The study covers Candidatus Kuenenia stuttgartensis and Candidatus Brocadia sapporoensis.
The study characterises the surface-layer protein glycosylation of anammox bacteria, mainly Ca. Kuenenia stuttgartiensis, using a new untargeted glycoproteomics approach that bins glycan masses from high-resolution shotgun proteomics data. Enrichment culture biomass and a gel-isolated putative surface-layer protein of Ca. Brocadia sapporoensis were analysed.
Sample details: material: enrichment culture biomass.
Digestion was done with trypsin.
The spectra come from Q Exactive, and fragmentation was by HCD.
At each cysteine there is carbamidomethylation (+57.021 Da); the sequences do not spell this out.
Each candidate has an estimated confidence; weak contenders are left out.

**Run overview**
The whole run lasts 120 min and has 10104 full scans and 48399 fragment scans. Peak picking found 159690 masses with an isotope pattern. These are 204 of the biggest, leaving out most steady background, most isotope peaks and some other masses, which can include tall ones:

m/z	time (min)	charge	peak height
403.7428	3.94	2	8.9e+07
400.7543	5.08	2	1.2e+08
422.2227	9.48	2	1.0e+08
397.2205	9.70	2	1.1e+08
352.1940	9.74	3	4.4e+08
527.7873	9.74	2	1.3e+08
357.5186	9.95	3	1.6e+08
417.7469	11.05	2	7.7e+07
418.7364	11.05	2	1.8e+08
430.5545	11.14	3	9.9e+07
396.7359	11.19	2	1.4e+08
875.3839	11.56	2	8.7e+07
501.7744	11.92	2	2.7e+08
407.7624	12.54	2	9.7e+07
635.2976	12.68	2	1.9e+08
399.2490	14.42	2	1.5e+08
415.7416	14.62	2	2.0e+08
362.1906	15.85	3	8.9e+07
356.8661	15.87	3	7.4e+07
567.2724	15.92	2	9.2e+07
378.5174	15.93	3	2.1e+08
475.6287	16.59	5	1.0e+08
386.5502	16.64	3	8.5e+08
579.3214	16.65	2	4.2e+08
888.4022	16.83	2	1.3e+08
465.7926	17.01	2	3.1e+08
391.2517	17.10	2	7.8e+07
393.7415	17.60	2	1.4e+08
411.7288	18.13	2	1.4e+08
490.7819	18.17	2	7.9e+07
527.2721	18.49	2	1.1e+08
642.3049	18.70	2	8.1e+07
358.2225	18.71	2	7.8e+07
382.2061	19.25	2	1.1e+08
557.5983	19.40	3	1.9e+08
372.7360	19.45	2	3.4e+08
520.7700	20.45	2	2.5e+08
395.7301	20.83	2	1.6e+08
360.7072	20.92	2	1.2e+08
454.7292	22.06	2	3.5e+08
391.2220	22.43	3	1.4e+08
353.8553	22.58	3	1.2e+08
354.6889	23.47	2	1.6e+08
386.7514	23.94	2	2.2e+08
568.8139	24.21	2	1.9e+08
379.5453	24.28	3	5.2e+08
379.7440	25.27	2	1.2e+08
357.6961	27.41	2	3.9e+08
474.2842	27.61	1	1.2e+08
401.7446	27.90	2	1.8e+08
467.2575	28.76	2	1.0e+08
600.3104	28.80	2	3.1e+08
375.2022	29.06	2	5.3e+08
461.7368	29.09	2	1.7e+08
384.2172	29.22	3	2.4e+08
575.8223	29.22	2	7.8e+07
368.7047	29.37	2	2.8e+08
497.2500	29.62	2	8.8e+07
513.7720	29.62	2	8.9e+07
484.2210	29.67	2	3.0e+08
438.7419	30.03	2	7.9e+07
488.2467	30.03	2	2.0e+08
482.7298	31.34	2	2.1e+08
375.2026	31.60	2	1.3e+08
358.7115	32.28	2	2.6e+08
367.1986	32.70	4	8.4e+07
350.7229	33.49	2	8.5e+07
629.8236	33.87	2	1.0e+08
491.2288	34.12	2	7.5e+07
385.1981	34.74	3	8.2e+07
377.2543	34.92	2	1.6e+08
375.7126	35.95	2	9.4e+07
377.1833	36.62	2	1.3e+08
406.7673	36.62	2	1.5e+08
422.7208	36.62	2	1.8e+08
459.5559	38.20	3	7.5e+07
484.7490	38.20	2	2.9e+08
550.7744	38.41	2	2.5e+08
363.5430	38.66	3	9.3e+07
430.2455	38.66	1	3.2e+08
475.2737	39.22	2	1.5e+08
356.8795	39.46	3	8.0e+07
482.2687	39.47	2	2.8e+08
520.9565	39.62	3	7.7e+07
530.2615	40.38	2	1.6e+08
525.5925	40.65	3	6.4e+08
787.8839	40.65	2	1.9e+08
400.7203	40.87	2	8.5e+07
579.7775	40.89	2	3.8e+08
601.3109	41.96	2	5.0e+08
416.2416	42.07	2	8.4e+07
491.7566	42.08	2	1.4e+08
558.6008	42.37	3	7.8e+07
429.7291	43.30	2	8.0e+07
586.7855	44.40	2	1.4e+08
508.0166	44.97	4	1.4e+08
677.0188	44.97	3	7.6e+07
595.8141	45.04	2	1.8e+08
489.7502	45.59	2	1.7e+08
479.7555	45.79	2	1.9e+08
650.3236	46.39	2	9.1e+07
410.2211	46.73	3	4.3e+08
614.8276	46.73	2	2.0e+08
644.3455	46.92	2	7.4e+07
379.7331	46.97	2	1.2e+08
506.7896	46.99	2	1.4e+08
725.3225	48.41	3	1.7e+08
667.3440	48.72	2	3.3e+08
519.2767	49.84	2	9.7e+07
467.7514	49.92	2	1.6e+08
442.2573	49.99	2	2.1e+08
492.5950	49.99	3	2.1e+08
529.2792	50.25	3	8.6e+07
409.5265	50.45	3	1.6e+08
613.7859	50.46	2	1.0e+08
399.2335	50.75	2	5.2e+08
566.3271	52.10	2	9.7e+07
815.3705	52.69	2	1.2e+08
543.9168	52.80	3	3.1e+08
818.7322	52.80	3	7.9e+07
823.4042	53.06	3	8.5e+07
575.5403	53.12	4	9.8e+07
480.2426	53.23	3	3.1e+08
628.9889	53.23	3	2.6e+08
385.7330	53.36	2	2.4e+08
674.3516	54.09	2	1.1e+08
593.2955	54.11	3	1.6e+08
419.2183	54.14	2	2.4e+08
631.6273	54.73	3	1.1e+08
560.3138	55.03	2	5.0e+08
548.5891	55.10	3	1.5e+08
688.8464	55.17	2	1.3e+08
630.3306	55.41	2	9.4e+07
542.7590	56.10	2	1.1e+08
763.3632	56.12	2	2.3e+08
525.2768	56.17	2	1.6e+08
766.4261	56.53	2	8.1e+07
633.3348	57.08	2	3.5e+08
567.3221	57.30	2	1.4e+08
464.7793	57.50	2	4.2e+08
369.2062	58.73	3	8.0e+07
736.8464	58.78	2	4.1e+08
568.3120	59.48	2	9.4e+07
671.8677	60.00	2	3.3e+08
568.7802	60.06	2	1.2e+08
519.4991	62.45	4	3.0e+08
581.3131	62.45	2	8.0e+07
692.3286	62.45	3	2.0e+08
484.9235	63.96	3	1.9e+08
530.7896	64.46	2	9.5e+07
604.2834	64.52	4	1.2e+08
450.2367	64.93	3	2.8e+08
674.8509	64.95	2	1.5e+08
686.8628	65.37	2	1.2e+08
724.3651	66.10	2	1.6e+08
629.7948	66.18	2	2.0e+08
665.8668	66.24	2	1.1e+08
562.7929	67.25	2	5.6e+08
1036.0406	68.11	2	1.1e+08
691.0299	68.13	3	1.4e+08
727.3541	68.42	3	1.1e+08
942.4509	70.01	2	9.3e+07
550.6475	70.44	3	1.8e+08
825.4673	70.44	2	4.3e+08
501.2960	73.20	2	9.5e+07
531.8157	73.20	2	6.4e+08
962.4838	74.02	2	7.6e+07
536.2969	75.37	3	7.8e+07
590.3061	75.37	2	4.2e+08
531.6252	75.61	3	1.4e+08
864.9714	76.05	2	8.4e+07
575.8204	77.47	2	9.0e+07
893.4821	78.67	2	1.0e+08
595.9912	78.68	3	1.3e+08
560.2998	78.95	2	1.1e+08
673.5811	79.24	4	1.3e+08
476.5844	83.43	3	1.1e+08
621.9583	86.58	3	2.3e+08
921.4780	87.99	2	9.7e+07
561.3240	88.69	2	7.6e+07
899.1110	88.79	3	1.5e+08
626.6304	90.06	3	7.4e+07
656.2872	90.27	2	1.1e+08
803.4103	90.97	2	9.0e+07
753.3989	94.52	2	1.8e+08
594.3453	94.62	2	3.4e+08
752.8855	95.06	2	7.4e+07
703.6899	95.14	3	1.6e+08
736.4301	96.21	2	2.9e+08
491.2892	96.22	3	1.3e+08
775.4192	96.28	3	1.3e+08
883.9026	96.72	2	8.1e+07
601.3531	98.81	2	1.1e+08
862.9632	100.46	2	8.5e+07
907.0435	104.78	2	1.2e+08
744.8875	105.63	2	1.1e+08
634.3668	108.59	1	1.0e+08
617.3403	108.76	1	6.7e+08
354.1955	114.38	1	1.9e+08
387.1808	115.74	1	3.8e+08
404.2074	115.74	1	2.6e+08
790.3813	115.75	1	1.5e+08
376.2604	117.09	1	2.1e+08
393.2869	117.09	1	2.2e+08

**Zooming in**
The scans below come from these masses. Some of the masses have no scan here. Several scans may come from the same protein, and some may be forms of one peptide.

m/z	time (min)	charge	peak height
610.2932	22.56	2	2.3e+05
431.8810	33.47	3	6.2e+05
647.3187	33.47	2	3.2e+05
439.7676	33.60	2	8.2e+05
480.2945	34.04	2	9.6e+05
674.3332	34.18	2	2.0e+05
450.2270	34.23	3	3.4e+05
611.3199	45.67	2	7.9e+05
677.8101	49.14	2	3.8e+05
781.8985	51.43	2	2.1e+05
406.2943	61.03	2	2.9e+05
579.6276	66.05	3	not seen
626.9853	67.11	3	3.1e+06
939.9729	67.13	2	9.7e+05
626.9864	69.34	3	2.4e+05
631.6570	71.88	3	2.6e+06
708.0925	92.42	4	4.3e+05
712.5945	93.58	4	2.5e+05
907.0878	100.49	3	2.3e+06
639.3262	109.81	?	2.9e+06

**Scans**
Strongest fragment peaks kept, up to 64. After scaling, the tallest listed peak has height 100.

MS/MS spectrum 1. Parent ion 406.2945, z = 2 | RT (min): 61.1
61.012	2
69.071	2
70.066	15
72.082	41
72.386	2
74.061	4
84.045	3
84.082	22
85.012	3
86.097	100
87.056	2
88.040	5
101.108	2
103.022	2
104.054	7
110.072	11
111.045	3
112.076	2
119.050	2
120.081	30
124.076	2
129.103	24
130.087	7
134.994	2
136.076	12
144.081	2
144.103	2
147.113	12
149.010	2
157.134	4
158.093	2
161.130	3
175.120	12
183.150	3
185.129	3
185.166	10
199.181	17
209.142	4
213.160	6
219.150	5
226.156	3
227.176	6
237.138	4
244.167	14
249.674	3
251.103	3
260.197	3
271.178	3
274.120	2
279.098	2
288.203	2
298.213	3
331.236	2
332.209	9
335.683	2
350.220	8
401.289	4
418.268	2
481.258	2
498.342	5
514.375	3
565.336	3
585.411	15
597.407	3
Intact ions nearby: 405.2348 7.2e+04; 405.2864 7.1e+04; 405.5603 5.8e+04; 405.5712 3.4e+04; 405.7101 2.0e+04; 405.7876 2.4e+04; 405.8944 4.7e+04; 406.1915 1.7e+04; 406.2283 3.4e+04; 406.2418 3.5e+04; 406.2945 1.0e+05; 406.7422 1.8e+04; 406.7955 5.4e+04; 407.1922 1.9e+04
Rank 1: LLAIIIR [35%] / LIAILIR [35%]
Mass alone cannot separate the I and L versions.
Ions assigned for the first candidate:
86.097: immonium L/I
199.181: a2
585.411: y5
175.120: y1
227.176: b2
401.289: y3
271.178: y2-NH3
298.213: b3
514.375: y4
158.093: y1-NH3
288.203: y2

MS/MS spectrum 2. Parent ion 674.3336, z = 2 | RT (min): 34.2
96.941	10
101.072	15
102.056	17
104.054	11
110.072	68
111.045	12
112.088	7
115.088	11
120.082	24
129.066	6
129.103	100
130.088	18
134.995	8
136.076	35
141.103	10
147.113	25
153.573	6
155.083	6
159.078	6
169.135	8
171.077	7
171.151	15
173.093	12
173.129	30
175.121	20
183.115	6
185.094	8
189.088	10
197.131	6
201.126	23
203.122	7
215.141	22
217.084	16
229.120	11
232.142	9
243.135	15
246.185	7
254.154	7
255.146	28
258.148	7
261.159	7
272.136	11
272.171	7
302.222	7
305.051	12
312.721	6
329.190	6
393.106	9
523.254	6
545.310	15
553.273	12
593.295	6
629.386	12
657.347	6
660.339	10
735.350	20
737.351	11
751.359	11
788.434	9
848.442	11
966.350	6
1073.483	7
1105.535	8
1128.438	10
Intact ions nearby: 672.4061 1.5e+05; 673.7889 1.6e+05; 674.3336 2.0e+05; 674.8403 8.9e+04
Rank 1: IEMGEKDIAEGR [85%]
Ions assigned:
215.141: a2
175.121: y1
102.056: immonium E
545.310: y5
243.135: b2
553.273: y10++
104.054: immonium M
660.339: y6
232.142: y2
788.434: y7
1105.535: y10
112.088: immonium R-NH3

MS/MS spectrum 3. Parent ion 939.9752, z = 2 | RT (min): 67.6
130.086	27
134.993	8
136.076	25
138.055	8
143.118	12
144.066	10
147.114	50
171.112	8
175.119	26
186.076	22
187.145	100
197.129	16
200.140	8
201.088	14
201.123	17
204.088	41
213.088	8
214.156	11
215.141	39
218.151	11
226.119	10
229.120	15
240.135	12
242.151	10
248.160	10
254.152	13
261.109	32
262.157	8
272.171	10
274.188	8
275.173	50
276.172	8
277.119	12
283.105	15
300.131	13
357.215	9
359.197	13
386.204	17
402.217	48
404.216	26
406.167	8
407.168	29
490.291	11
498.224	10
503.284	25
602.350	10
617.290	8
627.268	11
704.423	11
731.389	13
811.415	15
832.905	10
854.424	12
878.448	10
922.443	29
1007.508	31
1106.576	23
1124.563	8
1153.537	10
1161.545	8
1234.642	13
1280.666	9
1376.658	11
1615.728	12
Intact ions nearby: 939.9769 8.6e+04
Rank 1: TLEDGEKVEFEVVEGAK [99%]
Ions assigned:
187.145: a2
275.173: y3
147.114: y1
215.141: b2
1007.508: y9
130.086: y1-NH3
404.216: y4
503.284: y5
1106.576: y10
386.204: y4-H2O
201.123: y2-NH3
197.129: b2-H2O
229.120: int. VE
731.389: y7
854.424: b8-H2O
277.119: int. EF
627.268: b6-H2O
1376.658: b12
218.151: y2
602.350: y6
832.905: y15++
498.224: b5-H2O
357.215: int. EKV
200.140: y2-H2O

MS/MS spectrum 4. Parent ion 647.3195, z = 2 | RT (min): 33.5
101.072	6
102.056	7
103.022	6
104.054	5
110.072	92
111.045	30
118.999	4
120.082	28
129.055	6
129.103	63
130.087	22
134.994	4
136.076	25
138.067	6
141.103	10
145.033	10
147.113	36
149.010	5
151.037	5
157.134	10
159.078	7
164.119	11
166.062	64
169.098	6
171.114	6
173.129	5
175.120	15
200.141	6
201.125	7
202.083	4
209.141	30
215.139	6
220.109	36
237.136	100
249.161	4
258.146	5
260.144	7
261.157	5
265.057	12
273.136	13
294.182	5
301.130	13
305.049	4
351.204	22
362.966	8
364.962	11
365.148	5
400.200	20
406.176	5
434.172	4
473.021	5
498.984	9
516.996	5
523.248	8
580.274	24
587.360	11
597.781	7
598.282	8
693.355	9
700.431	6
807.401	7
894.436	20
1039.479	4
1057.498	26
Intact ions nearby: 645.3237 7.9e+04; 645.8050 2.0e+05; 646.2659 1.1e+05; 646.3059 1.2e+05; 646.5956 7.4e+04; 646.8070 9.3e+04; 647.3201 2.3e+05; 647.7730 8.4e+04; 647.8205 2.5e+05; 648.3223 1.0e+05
Rank 1: VHYSNIGGDGFK [99%]
Ions assigned:
237.136: b2
110.072: immonium H
129.103: y1-H2O
147.113: y1
209.141: a2
120.082: immonium F
1057.498: y10
136.076: immonium Y
580.274: y6
351.204: y3
130.087: y1-NH3
894.436: y9
400.200: b3
301.130: int. HY
273.136: int. HY-CO
693.355: y7
598.282: y11++ 13C
523.248: y5
807.401: y8
597.781: y11++
171.114: int. IG
294.182: y2
365.148: int. YSN
1039.479: y10-H2O
202.083: int. SN

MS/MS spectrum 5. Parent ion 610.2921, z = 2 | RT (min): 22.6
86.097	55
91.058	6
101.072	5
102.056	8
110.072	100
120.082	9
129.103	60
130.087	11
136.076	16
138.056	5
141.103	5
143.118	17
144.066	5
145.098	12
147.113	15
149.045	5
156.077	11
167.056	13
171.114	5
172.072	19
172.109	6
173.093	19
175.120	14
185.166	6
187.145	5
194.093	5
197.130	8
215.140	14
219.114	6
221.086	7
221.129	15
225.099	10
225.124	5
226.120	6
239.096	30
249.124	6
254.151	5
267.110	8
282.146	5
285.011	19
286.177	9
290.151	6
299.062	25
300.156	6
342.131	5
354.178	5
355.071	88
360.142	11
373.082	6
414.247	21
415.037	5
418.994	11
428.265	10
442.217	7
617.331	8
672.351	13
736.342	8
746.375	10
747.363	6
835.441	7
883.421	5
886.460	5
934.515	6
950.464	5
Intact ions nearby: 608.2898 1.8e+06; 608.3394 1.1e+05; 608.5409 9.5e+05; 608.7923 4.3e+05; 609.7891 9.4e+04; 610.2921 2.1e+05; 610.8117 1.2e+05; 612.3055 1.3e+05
Rank 1: TFSHEEAIER isolated at M+1 [65%]
Ions assigned:
110.072: immonium H
86.097: immonium L/I
221.129: a2
175.120: y1
746.375: y6
120.082: immonium F
617.331: y5
102.056: immonium E
442.217: y7++
300.156: y5-H2O++
249.124: b2
883.421: y7

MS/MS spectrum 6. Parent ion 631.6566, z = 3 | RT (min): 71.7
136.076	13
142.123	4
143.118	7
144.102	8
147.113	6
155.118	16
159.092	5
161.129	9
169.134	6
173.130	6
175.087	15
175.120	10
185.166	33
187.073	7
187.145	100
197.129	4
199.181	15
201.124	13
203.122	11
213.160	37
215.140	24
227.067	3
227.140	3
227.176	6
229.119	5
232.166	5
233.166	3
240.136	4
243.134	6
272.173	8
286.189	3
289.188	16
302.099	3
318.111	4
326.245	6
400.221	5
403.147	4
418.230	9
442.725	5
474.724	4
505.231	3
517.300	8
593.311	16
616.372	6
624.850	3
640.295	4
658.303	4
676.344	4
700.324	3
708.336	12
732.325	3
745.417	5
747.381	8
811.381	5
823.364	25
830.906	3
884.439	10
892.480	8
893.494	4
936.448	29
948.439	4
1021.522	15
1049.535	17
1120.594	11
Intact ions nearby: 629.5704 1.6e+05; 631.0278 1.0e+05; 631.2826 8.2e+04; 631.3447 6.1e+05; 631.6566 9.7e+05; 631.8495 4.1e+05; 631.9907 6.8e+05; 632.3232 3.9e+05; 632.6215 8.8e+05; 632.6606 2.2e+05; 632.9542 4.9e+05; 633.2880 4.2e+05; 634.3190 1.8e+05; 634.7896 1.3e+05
Rank 1: no peptide assigned

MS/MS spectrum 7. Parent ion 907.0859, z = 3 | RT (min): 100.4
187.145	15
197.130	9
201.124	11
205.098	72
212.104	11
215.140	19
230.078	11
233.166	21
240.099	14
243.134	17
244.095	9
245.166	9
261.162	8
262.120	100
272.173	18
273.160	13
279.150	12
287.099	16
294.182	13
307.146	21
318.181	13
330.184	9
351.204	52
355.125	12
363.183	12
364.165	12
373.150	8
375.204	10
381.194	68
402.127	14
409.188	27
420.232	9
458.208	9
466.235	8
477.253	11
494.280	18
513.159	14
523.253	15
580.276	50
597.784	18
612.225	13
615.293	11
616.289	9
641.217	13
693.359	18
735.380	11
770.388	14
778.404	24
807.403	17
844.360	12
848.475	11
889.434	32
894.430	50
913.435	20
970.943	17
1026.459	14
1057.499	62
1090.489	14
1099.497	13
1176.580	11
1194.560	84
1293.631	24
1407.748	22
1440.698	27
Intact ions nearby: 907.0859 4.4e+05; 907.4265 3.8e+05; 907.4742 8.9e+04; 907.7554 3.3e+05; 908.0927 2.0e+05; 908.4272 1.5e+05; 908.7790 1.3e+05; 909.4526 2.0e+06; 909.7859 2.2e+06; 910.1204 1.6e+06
Relative to scan 4, the neutral mass is about 1425.61 Da heavier. Recurring here: that scan's y3, y5, y6, y7, y8, y9, y10 and y11++.
Rank 1: GFGFIEQDGGGDVFVHYSNIGGDGFK [99%]
Ions assigned:
262.120: b3
1194.560: y11
205.098: b2
381.194: a4
1057.499: y10
351.204: y3
580.276: y6
894.430: y9
409.188: b4
1440.698: y13
1293.631: y12
233.166: int. FI-CO
913.435: y18++
215.140: int. IE-CO
693.359: y7
597.784: y11++
807.403: y8
243.134: int. IE
970.943: y19++
287.099: int. DGGG
523.253: y5
1026.459: y20-NH3++
770.388: y14++
1090.489: b21-NH3++
318.181: int. GFI
294.182: y2
1099.497: y21++
230.078: int. DGG
244.095: int. QD
261.162: int. FI
466.235: y4

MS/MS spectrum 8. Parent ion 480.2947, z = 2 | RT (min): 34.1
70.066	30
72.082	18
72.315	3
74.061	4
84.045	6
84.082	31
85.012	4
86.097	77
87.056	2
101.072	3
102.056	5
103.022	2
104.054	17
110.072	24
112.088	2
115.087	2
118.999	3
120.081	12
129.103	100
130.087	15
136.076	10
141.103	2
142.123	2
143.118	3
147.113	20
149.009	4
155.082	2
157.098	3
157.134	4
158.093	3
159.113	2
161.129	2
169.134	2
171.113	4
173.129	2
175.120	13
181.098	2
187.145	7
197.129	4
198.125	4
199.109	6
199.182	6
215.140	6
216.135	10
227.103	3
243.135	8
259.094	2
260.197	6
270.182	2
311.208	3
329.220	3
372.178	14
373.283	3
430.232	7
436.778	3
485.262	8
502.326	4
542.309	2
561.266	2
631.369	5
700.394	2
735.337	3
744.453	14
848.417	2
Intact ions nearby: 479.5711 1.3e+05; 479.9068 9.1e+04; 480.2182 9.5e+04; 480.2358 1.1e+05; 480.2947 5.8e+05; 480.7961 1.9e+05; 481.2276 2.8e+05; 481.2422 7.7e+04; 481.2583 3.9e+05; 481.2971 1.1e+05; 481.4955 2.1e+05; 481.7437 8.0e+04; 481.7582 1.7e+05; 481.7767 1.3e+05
Rank 1: SKLEELIK [99%]
Ions assigned:
129.103: y1-H2O
86.097: immonium L/I
84.082: immonium K-NH3
147.113: y1
130.087: y1-NH3
744.453: y6
372.178: int. LEE
216.135: b2
485.262: int. LEEL
260.197: y2
199.109: b2-NH3
84.045: immonium E-H2O
631.369: y5
102.056: immonium E
502.326: y4
198.125: b2-H2O
373.283: y3
311.208: b3-H2O
329.220: b3
436.778: y7++
700.394: b6

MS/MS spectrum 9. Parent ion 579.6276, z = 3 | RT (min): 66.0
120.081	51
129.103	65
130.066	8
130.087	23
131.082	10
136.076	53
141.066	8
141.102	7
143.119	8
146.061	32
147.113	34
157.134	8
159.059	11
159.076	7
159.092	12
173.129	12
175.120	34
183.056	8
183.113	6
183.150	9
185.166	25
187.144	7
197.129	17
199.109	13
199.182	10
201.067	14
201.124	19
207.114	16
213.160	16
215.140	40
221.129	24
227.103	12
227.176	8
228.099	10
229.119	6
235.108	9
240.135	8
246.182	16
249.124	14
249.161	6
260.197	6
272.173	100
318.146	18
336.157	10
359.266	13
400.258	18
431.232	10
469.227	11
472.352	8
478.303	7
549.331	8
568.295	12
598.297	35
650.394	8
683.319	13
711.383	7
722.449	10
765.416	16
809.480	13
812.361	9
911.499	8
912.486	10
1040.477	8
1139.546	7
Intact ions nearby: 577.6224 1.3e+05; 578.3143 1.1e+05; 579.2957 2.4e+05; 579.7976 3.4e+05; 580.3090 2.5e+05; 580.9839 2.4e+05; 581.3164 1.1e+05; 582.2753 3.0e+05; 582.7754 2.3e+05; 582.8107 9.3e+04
Rank 1: ELPEKVEVEDVMYR isolated at M+1 [90%]
Ions assigned:
136.076: immonium Y
215.140: a2
175.120: y1
683.319: y5
568.295: y4
469.227: b4
812.361: y6
1040.477: y8
1139.546: y9

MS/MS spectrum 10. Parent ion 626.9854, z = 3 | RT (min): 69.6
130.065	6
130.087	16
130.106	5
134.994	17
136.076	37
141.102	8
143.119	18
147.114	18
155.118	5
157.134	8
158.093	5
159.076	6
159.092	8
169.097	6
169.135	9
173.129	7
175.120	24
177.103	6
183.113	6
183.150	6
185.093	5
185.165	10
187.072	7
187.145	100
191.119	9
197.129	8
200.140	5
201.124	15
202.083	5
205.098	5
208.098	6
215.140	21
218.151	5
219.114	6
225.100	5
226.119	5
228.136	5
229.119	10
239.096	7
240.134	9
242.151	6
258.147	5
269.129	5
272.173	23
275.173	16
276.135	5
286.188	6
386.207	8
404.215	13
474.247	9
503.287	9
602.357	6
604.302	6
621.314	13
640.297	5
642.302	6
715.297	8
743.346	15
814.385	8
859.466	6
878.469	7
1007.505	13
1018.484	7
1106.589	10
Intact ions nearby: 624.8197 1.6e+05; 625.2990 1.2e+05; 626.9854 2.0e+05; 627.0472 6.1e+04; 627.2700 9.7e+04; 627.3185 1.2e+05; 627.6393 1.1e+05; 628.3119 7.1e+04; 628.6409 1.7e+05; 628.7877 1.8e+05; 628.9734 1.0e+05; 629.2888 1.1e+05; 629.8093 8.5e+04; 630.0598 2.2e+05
The same neutral mass as scan 3, at another charge, but 2 min later. Recurring here: that scan's y1, y2, y3, y4, y5, y6, y9 and y10.
Rank 1: TLEDGEKVEFEVVEGAK [99%]
Ions assigned:
187.145: a2
215.140: b2
147.114: y1
275.173: y3
130.087: y1-NH3
201.124: y2-NH3
621.314: parent-NH3+++
404.215: y4
1007.505: y9
229.119: int. VE
1106.589: y10
503.287: y5
386.207: y4-H2O
197.129: b2-H2O
187.072: int. GE
878.469: y8
602.357: y6
159.076: int. GE-CO
258.147: y3-NH3
200.140: y2-H2O
218.151: y2

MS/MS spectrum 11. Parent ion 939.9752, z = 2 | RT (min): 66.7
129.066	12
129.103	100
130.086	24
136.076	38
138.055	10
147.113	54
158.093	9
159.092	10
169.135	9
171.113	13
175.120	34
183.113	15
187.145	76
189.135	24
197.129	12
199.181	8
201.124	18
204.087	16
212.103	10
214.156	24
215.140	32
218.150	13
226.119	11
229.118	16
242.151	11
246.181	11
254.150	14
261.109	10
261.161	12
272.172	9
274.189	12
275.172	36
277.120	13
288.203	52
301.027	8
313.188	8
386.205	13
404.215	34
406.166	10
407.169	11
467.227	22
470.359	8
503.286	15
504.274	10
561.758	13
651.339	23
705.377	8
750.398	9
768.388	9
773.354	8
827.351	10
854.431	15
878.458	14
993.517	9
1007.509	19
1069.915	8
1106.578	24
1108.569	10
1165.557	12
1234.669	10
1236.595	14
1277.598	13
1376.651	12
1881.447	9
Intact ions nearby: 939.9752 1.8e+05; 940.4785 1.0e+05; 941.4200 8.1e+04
The same precursor as scan 3. Recurring here: scan 3's b12, y1, y2, y3, y4, y5, y9 and y10.
Rank 1: TLEDGEKVEFEVVEGAK [99%]
Ions assigned:
129.103: y1-H2O
187.145: a2
147.113: y1
275.172: y3
404.215: y4
215.140: b2
130.086: y1-NH3
1106.578: y10
1007.509: y9
201.124: y2-NH3
854.431: b8-H2O
503.286: y5
878.458: y8
1277.598: b11
218.150: y2
386.205: y4-H2O
197.129: b2-H2O
1376.651: b12
406.166: int. EFE
1234.669: y11
768.388: y14++

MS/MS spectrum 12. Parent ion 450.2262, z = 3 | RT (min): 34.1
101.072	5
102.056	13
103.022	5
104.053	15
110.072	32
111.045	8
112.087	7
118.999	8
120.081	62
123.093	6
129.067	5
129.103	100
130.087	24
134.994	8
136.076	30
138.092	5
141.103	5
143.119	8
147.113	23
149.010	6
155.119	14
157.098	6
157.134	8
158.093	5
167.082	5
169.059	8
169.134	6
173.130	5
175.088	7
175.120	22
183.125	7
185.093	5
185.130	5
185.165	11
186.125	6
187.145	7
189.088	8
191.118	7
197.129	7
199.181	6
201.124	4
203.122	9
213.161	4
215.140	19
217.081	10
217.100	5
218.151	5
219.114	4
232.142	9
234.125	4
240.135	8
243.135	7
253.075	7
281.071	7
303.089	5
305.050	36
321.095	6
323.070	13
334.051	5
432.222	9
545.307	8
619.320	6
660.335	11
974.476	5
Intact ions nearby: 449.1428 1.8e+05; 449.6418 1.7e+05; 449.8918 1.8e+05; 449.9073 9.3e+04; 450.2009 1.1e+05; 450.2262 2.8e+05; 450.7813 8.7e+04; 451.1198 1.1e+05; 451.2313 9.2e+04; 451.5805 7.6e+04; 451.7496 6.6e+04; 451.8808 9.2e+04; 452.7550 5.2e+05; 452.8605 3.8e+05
Rank 1: IEMGEKDIAEGR isolated at M+1 [95%]
Ions assigned:
175.120: y1
215.140: a2
104.053: immonium M
102.056: immonium E
660.335: y6
232.142: y2
432.222: y4
545.307: y5
243.135: b2
112.087: immonium R-NH3
158.093: y1-NH3

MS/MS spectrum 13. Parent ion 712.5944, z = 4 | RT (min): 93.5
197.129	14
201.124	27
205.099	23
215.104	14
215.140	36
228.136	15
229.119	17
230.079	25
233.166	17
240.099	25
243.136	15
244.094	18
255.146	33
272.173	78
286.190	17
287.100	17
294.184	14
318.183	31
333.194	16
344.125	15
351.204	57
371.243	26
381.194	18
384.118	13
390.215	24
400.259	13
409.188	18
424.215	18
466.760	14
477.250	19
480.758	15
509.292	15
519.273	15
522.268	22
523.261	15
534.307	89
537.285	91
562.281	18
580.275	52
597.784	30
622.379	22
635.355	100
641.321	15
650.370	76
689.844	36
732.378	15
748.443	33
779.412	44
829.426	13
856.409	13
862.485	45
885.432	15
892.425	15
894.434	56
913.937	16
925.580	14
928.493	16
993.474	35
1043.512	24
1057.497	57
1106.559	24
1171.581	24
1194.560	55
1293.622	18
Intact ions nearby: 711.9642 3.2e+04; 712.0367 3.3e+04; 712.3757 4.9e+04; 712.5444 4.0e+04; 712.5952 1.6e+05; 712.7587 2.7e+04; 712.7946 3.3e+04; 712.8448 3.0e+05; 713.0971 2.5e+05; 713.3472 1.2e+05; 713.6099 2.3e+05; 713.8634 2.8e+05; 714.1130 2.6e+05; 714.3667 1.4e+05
Compared with scan 7, this peptide measures about 128.11 Da heavier. Recurring here: scan 7's y2, y3, y6, y9, y10, y11, y11++ and y12.
Rank 1: KGFGFIEQDGGGDVFVHYSNIGGDGFK [99%]
Ions assigned:
537.285: b5
650.370: b6
351.204: y3
1057.497: y10
894.434: y9
1194.560: y11
580.275: y6
779.412: b7
318.183: int. GFI
597.784: y11++
230.079: int. DGG
390.215: b4
409.188: int. GFGF
1293.622: y12
287.100: int. DGGG
333.194: b3
509.292: a5
519.273: b5-H2O
228.136: int. IGG
294.184: y2
856.409: y16++

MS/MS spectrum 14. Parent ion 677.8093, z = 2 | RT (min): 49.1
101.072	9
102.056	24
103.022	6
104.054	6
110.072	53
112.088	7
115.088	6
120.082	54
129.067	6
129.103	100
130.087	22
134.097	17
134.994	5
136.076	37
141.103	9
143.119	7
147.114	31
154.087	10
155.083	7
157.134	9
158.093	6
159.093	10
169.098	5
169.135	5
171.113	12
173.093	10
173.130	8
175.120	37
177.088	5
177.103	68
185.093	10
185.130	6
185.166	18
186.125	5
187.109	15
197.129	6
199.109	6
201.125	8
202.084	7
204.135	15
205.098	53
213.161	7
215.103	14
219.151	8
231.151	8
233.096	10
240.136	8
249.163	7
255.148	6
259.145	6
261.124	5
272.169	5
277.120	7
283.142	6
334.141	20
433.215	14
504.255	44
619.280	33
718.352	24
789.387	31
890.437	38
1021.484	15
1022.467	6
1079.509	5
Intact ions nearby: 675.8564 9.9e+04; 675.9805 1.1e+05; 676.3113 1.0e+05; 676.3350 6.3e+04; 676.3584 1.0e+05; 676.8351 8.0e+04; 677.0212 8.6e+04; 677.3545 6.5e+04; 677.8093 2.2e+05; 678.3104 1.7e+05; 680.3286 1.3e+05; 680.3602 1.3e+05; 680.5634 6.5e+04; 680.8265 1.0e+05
Rank 1: GFEMTAVDASGNR [99%]
Ions assigned:
177.103: a2
120.082: immonium F
205.098: b2
504.255: y5
890.437: y9
175.120: y1
619.280: y6
789.387: y8
718.352: y7
102.056: immonium E
334.141: b3
187.109: int. VD-CO
1021.484: y10
215.103: int. VD
433.215: y4
171.113: int. AV
233.096: int. MT
173.093: int. TA
277.120: int. FE
112.088: immonium R-NH3
155.083: int. TA-H2O
143.119: int. AV-CO
104.054: immonium M
158.093: y1-NH3

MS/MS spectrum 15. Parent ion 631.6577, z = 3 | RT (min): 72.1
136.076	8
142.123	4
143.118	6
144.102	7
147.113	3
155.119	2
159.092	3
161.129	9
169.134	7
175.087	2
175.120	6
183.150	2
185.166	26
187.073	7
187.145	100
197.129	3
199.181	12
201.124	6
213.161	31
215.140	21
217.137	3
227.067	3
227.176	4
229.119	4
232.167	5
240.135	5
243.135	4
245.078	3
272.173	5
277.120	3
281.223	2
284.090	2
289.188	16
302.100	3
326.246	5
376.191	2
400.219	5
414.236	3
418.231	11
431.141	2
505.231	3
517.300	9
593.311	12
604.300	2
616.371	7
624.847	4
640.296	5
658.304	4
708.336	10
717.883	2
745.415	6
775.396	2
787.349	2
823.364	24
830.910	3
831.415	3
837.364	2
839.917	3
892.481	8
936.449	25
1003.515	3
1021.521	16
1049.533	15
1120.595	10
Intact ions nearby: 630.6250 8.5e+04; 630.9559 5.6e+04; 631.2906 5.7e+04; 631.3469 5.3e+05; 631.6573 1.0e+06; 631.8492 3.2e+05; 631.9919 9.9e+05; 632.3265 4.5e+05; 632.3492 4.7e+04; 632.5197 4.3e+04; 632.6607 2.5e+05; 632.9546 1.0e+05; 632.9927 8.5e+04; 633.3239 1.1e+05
Rank 1: unidentified

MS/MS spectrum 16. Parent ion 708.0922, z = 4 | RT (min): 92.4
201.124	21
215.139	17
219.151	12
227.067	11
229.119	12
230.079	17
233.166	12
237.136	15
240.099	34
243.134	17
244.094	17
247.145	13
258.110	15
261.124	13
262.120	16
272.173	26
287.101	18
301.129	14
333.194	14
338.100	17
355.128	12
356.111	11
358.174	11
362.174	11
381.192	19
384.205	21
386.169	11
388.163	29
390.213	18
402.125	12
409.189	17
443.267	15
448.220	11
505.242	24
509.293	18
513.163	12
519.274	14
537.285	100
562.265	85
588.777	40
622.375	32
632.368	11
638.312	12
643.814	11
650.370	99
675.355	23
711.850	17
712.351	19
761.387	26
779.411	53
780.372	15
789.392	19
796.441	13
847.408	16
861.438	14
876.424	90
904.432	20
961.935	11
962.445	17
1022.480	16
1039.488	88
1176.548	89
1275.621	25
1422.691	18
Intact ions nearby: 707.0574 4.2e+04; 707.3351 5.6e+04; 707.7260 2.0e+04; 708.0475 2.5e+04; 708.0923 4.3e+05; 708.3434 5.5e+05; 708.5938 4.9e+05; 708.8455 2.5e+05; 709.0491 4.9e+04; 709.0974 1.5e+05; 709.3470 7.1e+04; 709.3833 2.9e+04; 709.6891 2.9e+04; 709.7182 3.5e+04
Relative to scan 13, the neutral mass is about 18.01 Da lighter. The peaks in common include that scan's b3, b4, b5, b6 and b7. Shifted by that mass, divided by the ion's charge: scan 13's y6 to 562.265, y9 to 876.424, y10 to 1039.488, y11 to 1176.548, y11++ to 588.777.
Rank 1: KGFGFIEQDGGGDVFVHYSNIGGD[Dehydrated]GFK [75%]
Ions assigned:
537.285: b5
650.370: b6
876.424: y9
1176.548: y11
1039.488: y10
562.265: y6
779.411: b7
588.777: y11++
240.099: int. EQ-H2O
622.375: a6
388.163: int. HYS
761.387: y14++
1275.621: y12
505.242: y5
675.355: y7
384.205: int. FVH
904.432: y18++
789.392: y8
712.351: y13++ 13C
287.101: int. DGGG
390.213: b4
509.293: a5
1422.691: y13
215.139: int. IE-CO
711.850: y13++
244.094: int. QD
962.445: y19++ 13C
243.134: int. IE
230.079: int. DGG
409.189: int. GFGF
262.120: int. GFG
847.408: y16++
237.136: int. VH
258.110: int. EQ
301.129: int. HY
333.194: b3
519.274: b5-H2O
247.145: int. VF
219.151: int. VF-CO
638.312: y12++
961.935: y19++
448.220: y4
362.174: int. DVF

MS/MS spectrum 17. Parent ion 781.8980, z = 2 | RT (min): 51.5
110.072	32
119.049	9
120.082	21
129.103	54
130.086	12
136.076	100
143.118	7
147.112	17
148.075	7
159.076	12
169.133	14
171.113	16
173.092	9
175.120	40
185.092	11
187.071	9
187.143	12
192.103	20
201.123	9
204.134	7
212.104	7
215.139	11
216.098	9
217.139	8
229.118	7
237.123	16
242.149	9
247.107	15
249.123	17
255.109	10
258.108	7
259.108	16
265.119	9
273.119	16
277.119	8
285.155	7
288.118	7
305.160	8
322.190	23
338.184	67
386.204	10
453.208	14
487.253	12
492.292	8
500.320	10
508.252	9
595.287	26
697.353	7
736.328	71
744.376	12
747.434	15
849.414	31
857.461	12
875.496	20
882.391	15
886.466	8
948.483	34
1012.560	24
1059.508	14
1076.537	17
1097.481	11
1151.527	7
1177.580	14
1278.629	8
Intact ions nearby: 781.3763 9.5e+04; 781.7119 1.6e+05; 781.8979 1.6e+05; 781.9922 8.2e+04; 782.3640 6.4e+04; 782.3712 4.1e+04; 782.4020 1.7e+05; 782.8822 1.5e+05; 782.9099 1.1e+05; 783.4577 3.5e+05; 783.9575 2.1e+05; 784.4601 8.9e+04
Rank 1: IGNTTQVIPADDYR [99%]
Ions assigned:
136.076: immonium Y
736.328: y6
338.184: y2
175.120: y1
948.483: y8
849.414: y7
1076.537: y9
273.119: int. GNT
171.113: b2
453.208: y3
1177.580: y10
1059.508: y9-NH3
487.253: b5
159.076: int. AD-CO
255.109: int. GNT-H2O
386.204: b4
187.071: int. AD
216.098: int. NT
1278.629: y11
697.353: b7-NH3
285.155: b3
143.118: a2

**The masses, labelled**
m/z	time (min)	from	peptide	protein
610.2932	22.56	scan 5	TFSHEEAIER isolated at M+1 (uncertain)	Uncharacterized protein (A0A2C9CJV6), if the peptide is right
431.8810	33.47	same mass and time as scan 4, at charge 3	VHYSNIGGDGFK	Similar to Cold shock protein (CspB) (Q1PVN1)
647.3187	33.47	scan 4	VHYSNIGGDGFK	Similar to Cold shock protein (CspB) (Q1PVN1)
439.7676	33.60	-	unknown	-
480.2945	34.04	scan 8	SKLEELIK	Uncharacterized protein (A0A2C9CJV6)
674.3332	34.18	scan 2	IEMGEKDIAEGR	Uncharacterized protein (A0A2C9CJV6)
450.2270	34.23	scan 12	IEMGEKDIAEGR isolated at M+1	Uncharacterized protein (A0A2C9CJV6)
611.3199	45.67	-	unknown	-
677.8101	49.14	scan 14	GFEMTAVDASGNR	Reelin domain-containing protein (Q1PV87)
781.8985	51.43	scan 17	IGNTTQVIPADDYR	Reelin domain-containing protein (Q1PV87)
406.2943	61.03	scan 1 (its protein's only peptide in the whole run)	LLAIIIR (only a guess)	Bacterial sugar transferase domain-containing protein (Q1Q1X8), if the peptide is right (rests on one peptide)
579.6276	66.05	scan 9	ELPEKVEVEDVMYR isolated at M+1	Uncharacterized protein (A0A2C9CJV6)
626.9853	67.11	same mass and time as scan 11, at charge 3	TLEDGEKVEFEVVEGAK	Similar to Cold shock protein (CspB) (Q1PVN1)
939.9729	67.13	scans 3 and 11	TLEDGEKVEFEVVEGAK	Similar to Cold shock protein (CspB) (Q1PVN1)
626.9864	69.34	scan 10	TLEDGEKVEFEVVEGAK	Similar to Cold shock protein (CspB) (Q1PVN1)
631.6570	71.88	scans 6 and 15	unknown	-
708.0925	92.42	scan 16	KGFGFIEQDGGGDVFVHYSNIGGD[Dehydrated]GFK (uncertain)	Similar to Cold shock protein (CspB) (Q1PVN1), if the peptide is right
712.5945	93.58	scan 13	KGFGFIEQDGGGDVFVHYSNIGGDGFK	Similar to Cold shock protein (CspB) (Q1PVN1)
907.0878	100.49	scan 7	GFGFIEQDGGGDVFVHYSNIGGDGFK	Similar to Cold shock protein (CspB) (Q1PVN1)
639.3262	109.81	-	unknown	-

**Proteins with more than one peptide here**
- Scans 2, 8, 9 and 12: 3 peptides of Uncharacterized protein (KsCSTR_28710, A0A2C9CJV6, Kuenenia stuttgartiensis). These scans cover residues 6-27 and 34-45 of its 62 residues. Scan 5 may belong here too.
- Scans 3, 4, 7, 10, 11 and 13: 4 peptides of Similar to Cold shock protein (CspB) (kustc0536, Q1PVN1, Kuenenia stuttgartiensis). These scans cover residues 24-67 of its 79 residues. Scan 16 may belong here too.
- Scans 14 and 17: 2 peptides of Reelin domain-containing protein (KsCSTR_00440, Q1PV87, Kuenenia stuttgartiensis). These scans cover residues 93-105 and 112-125 of its 192 residues.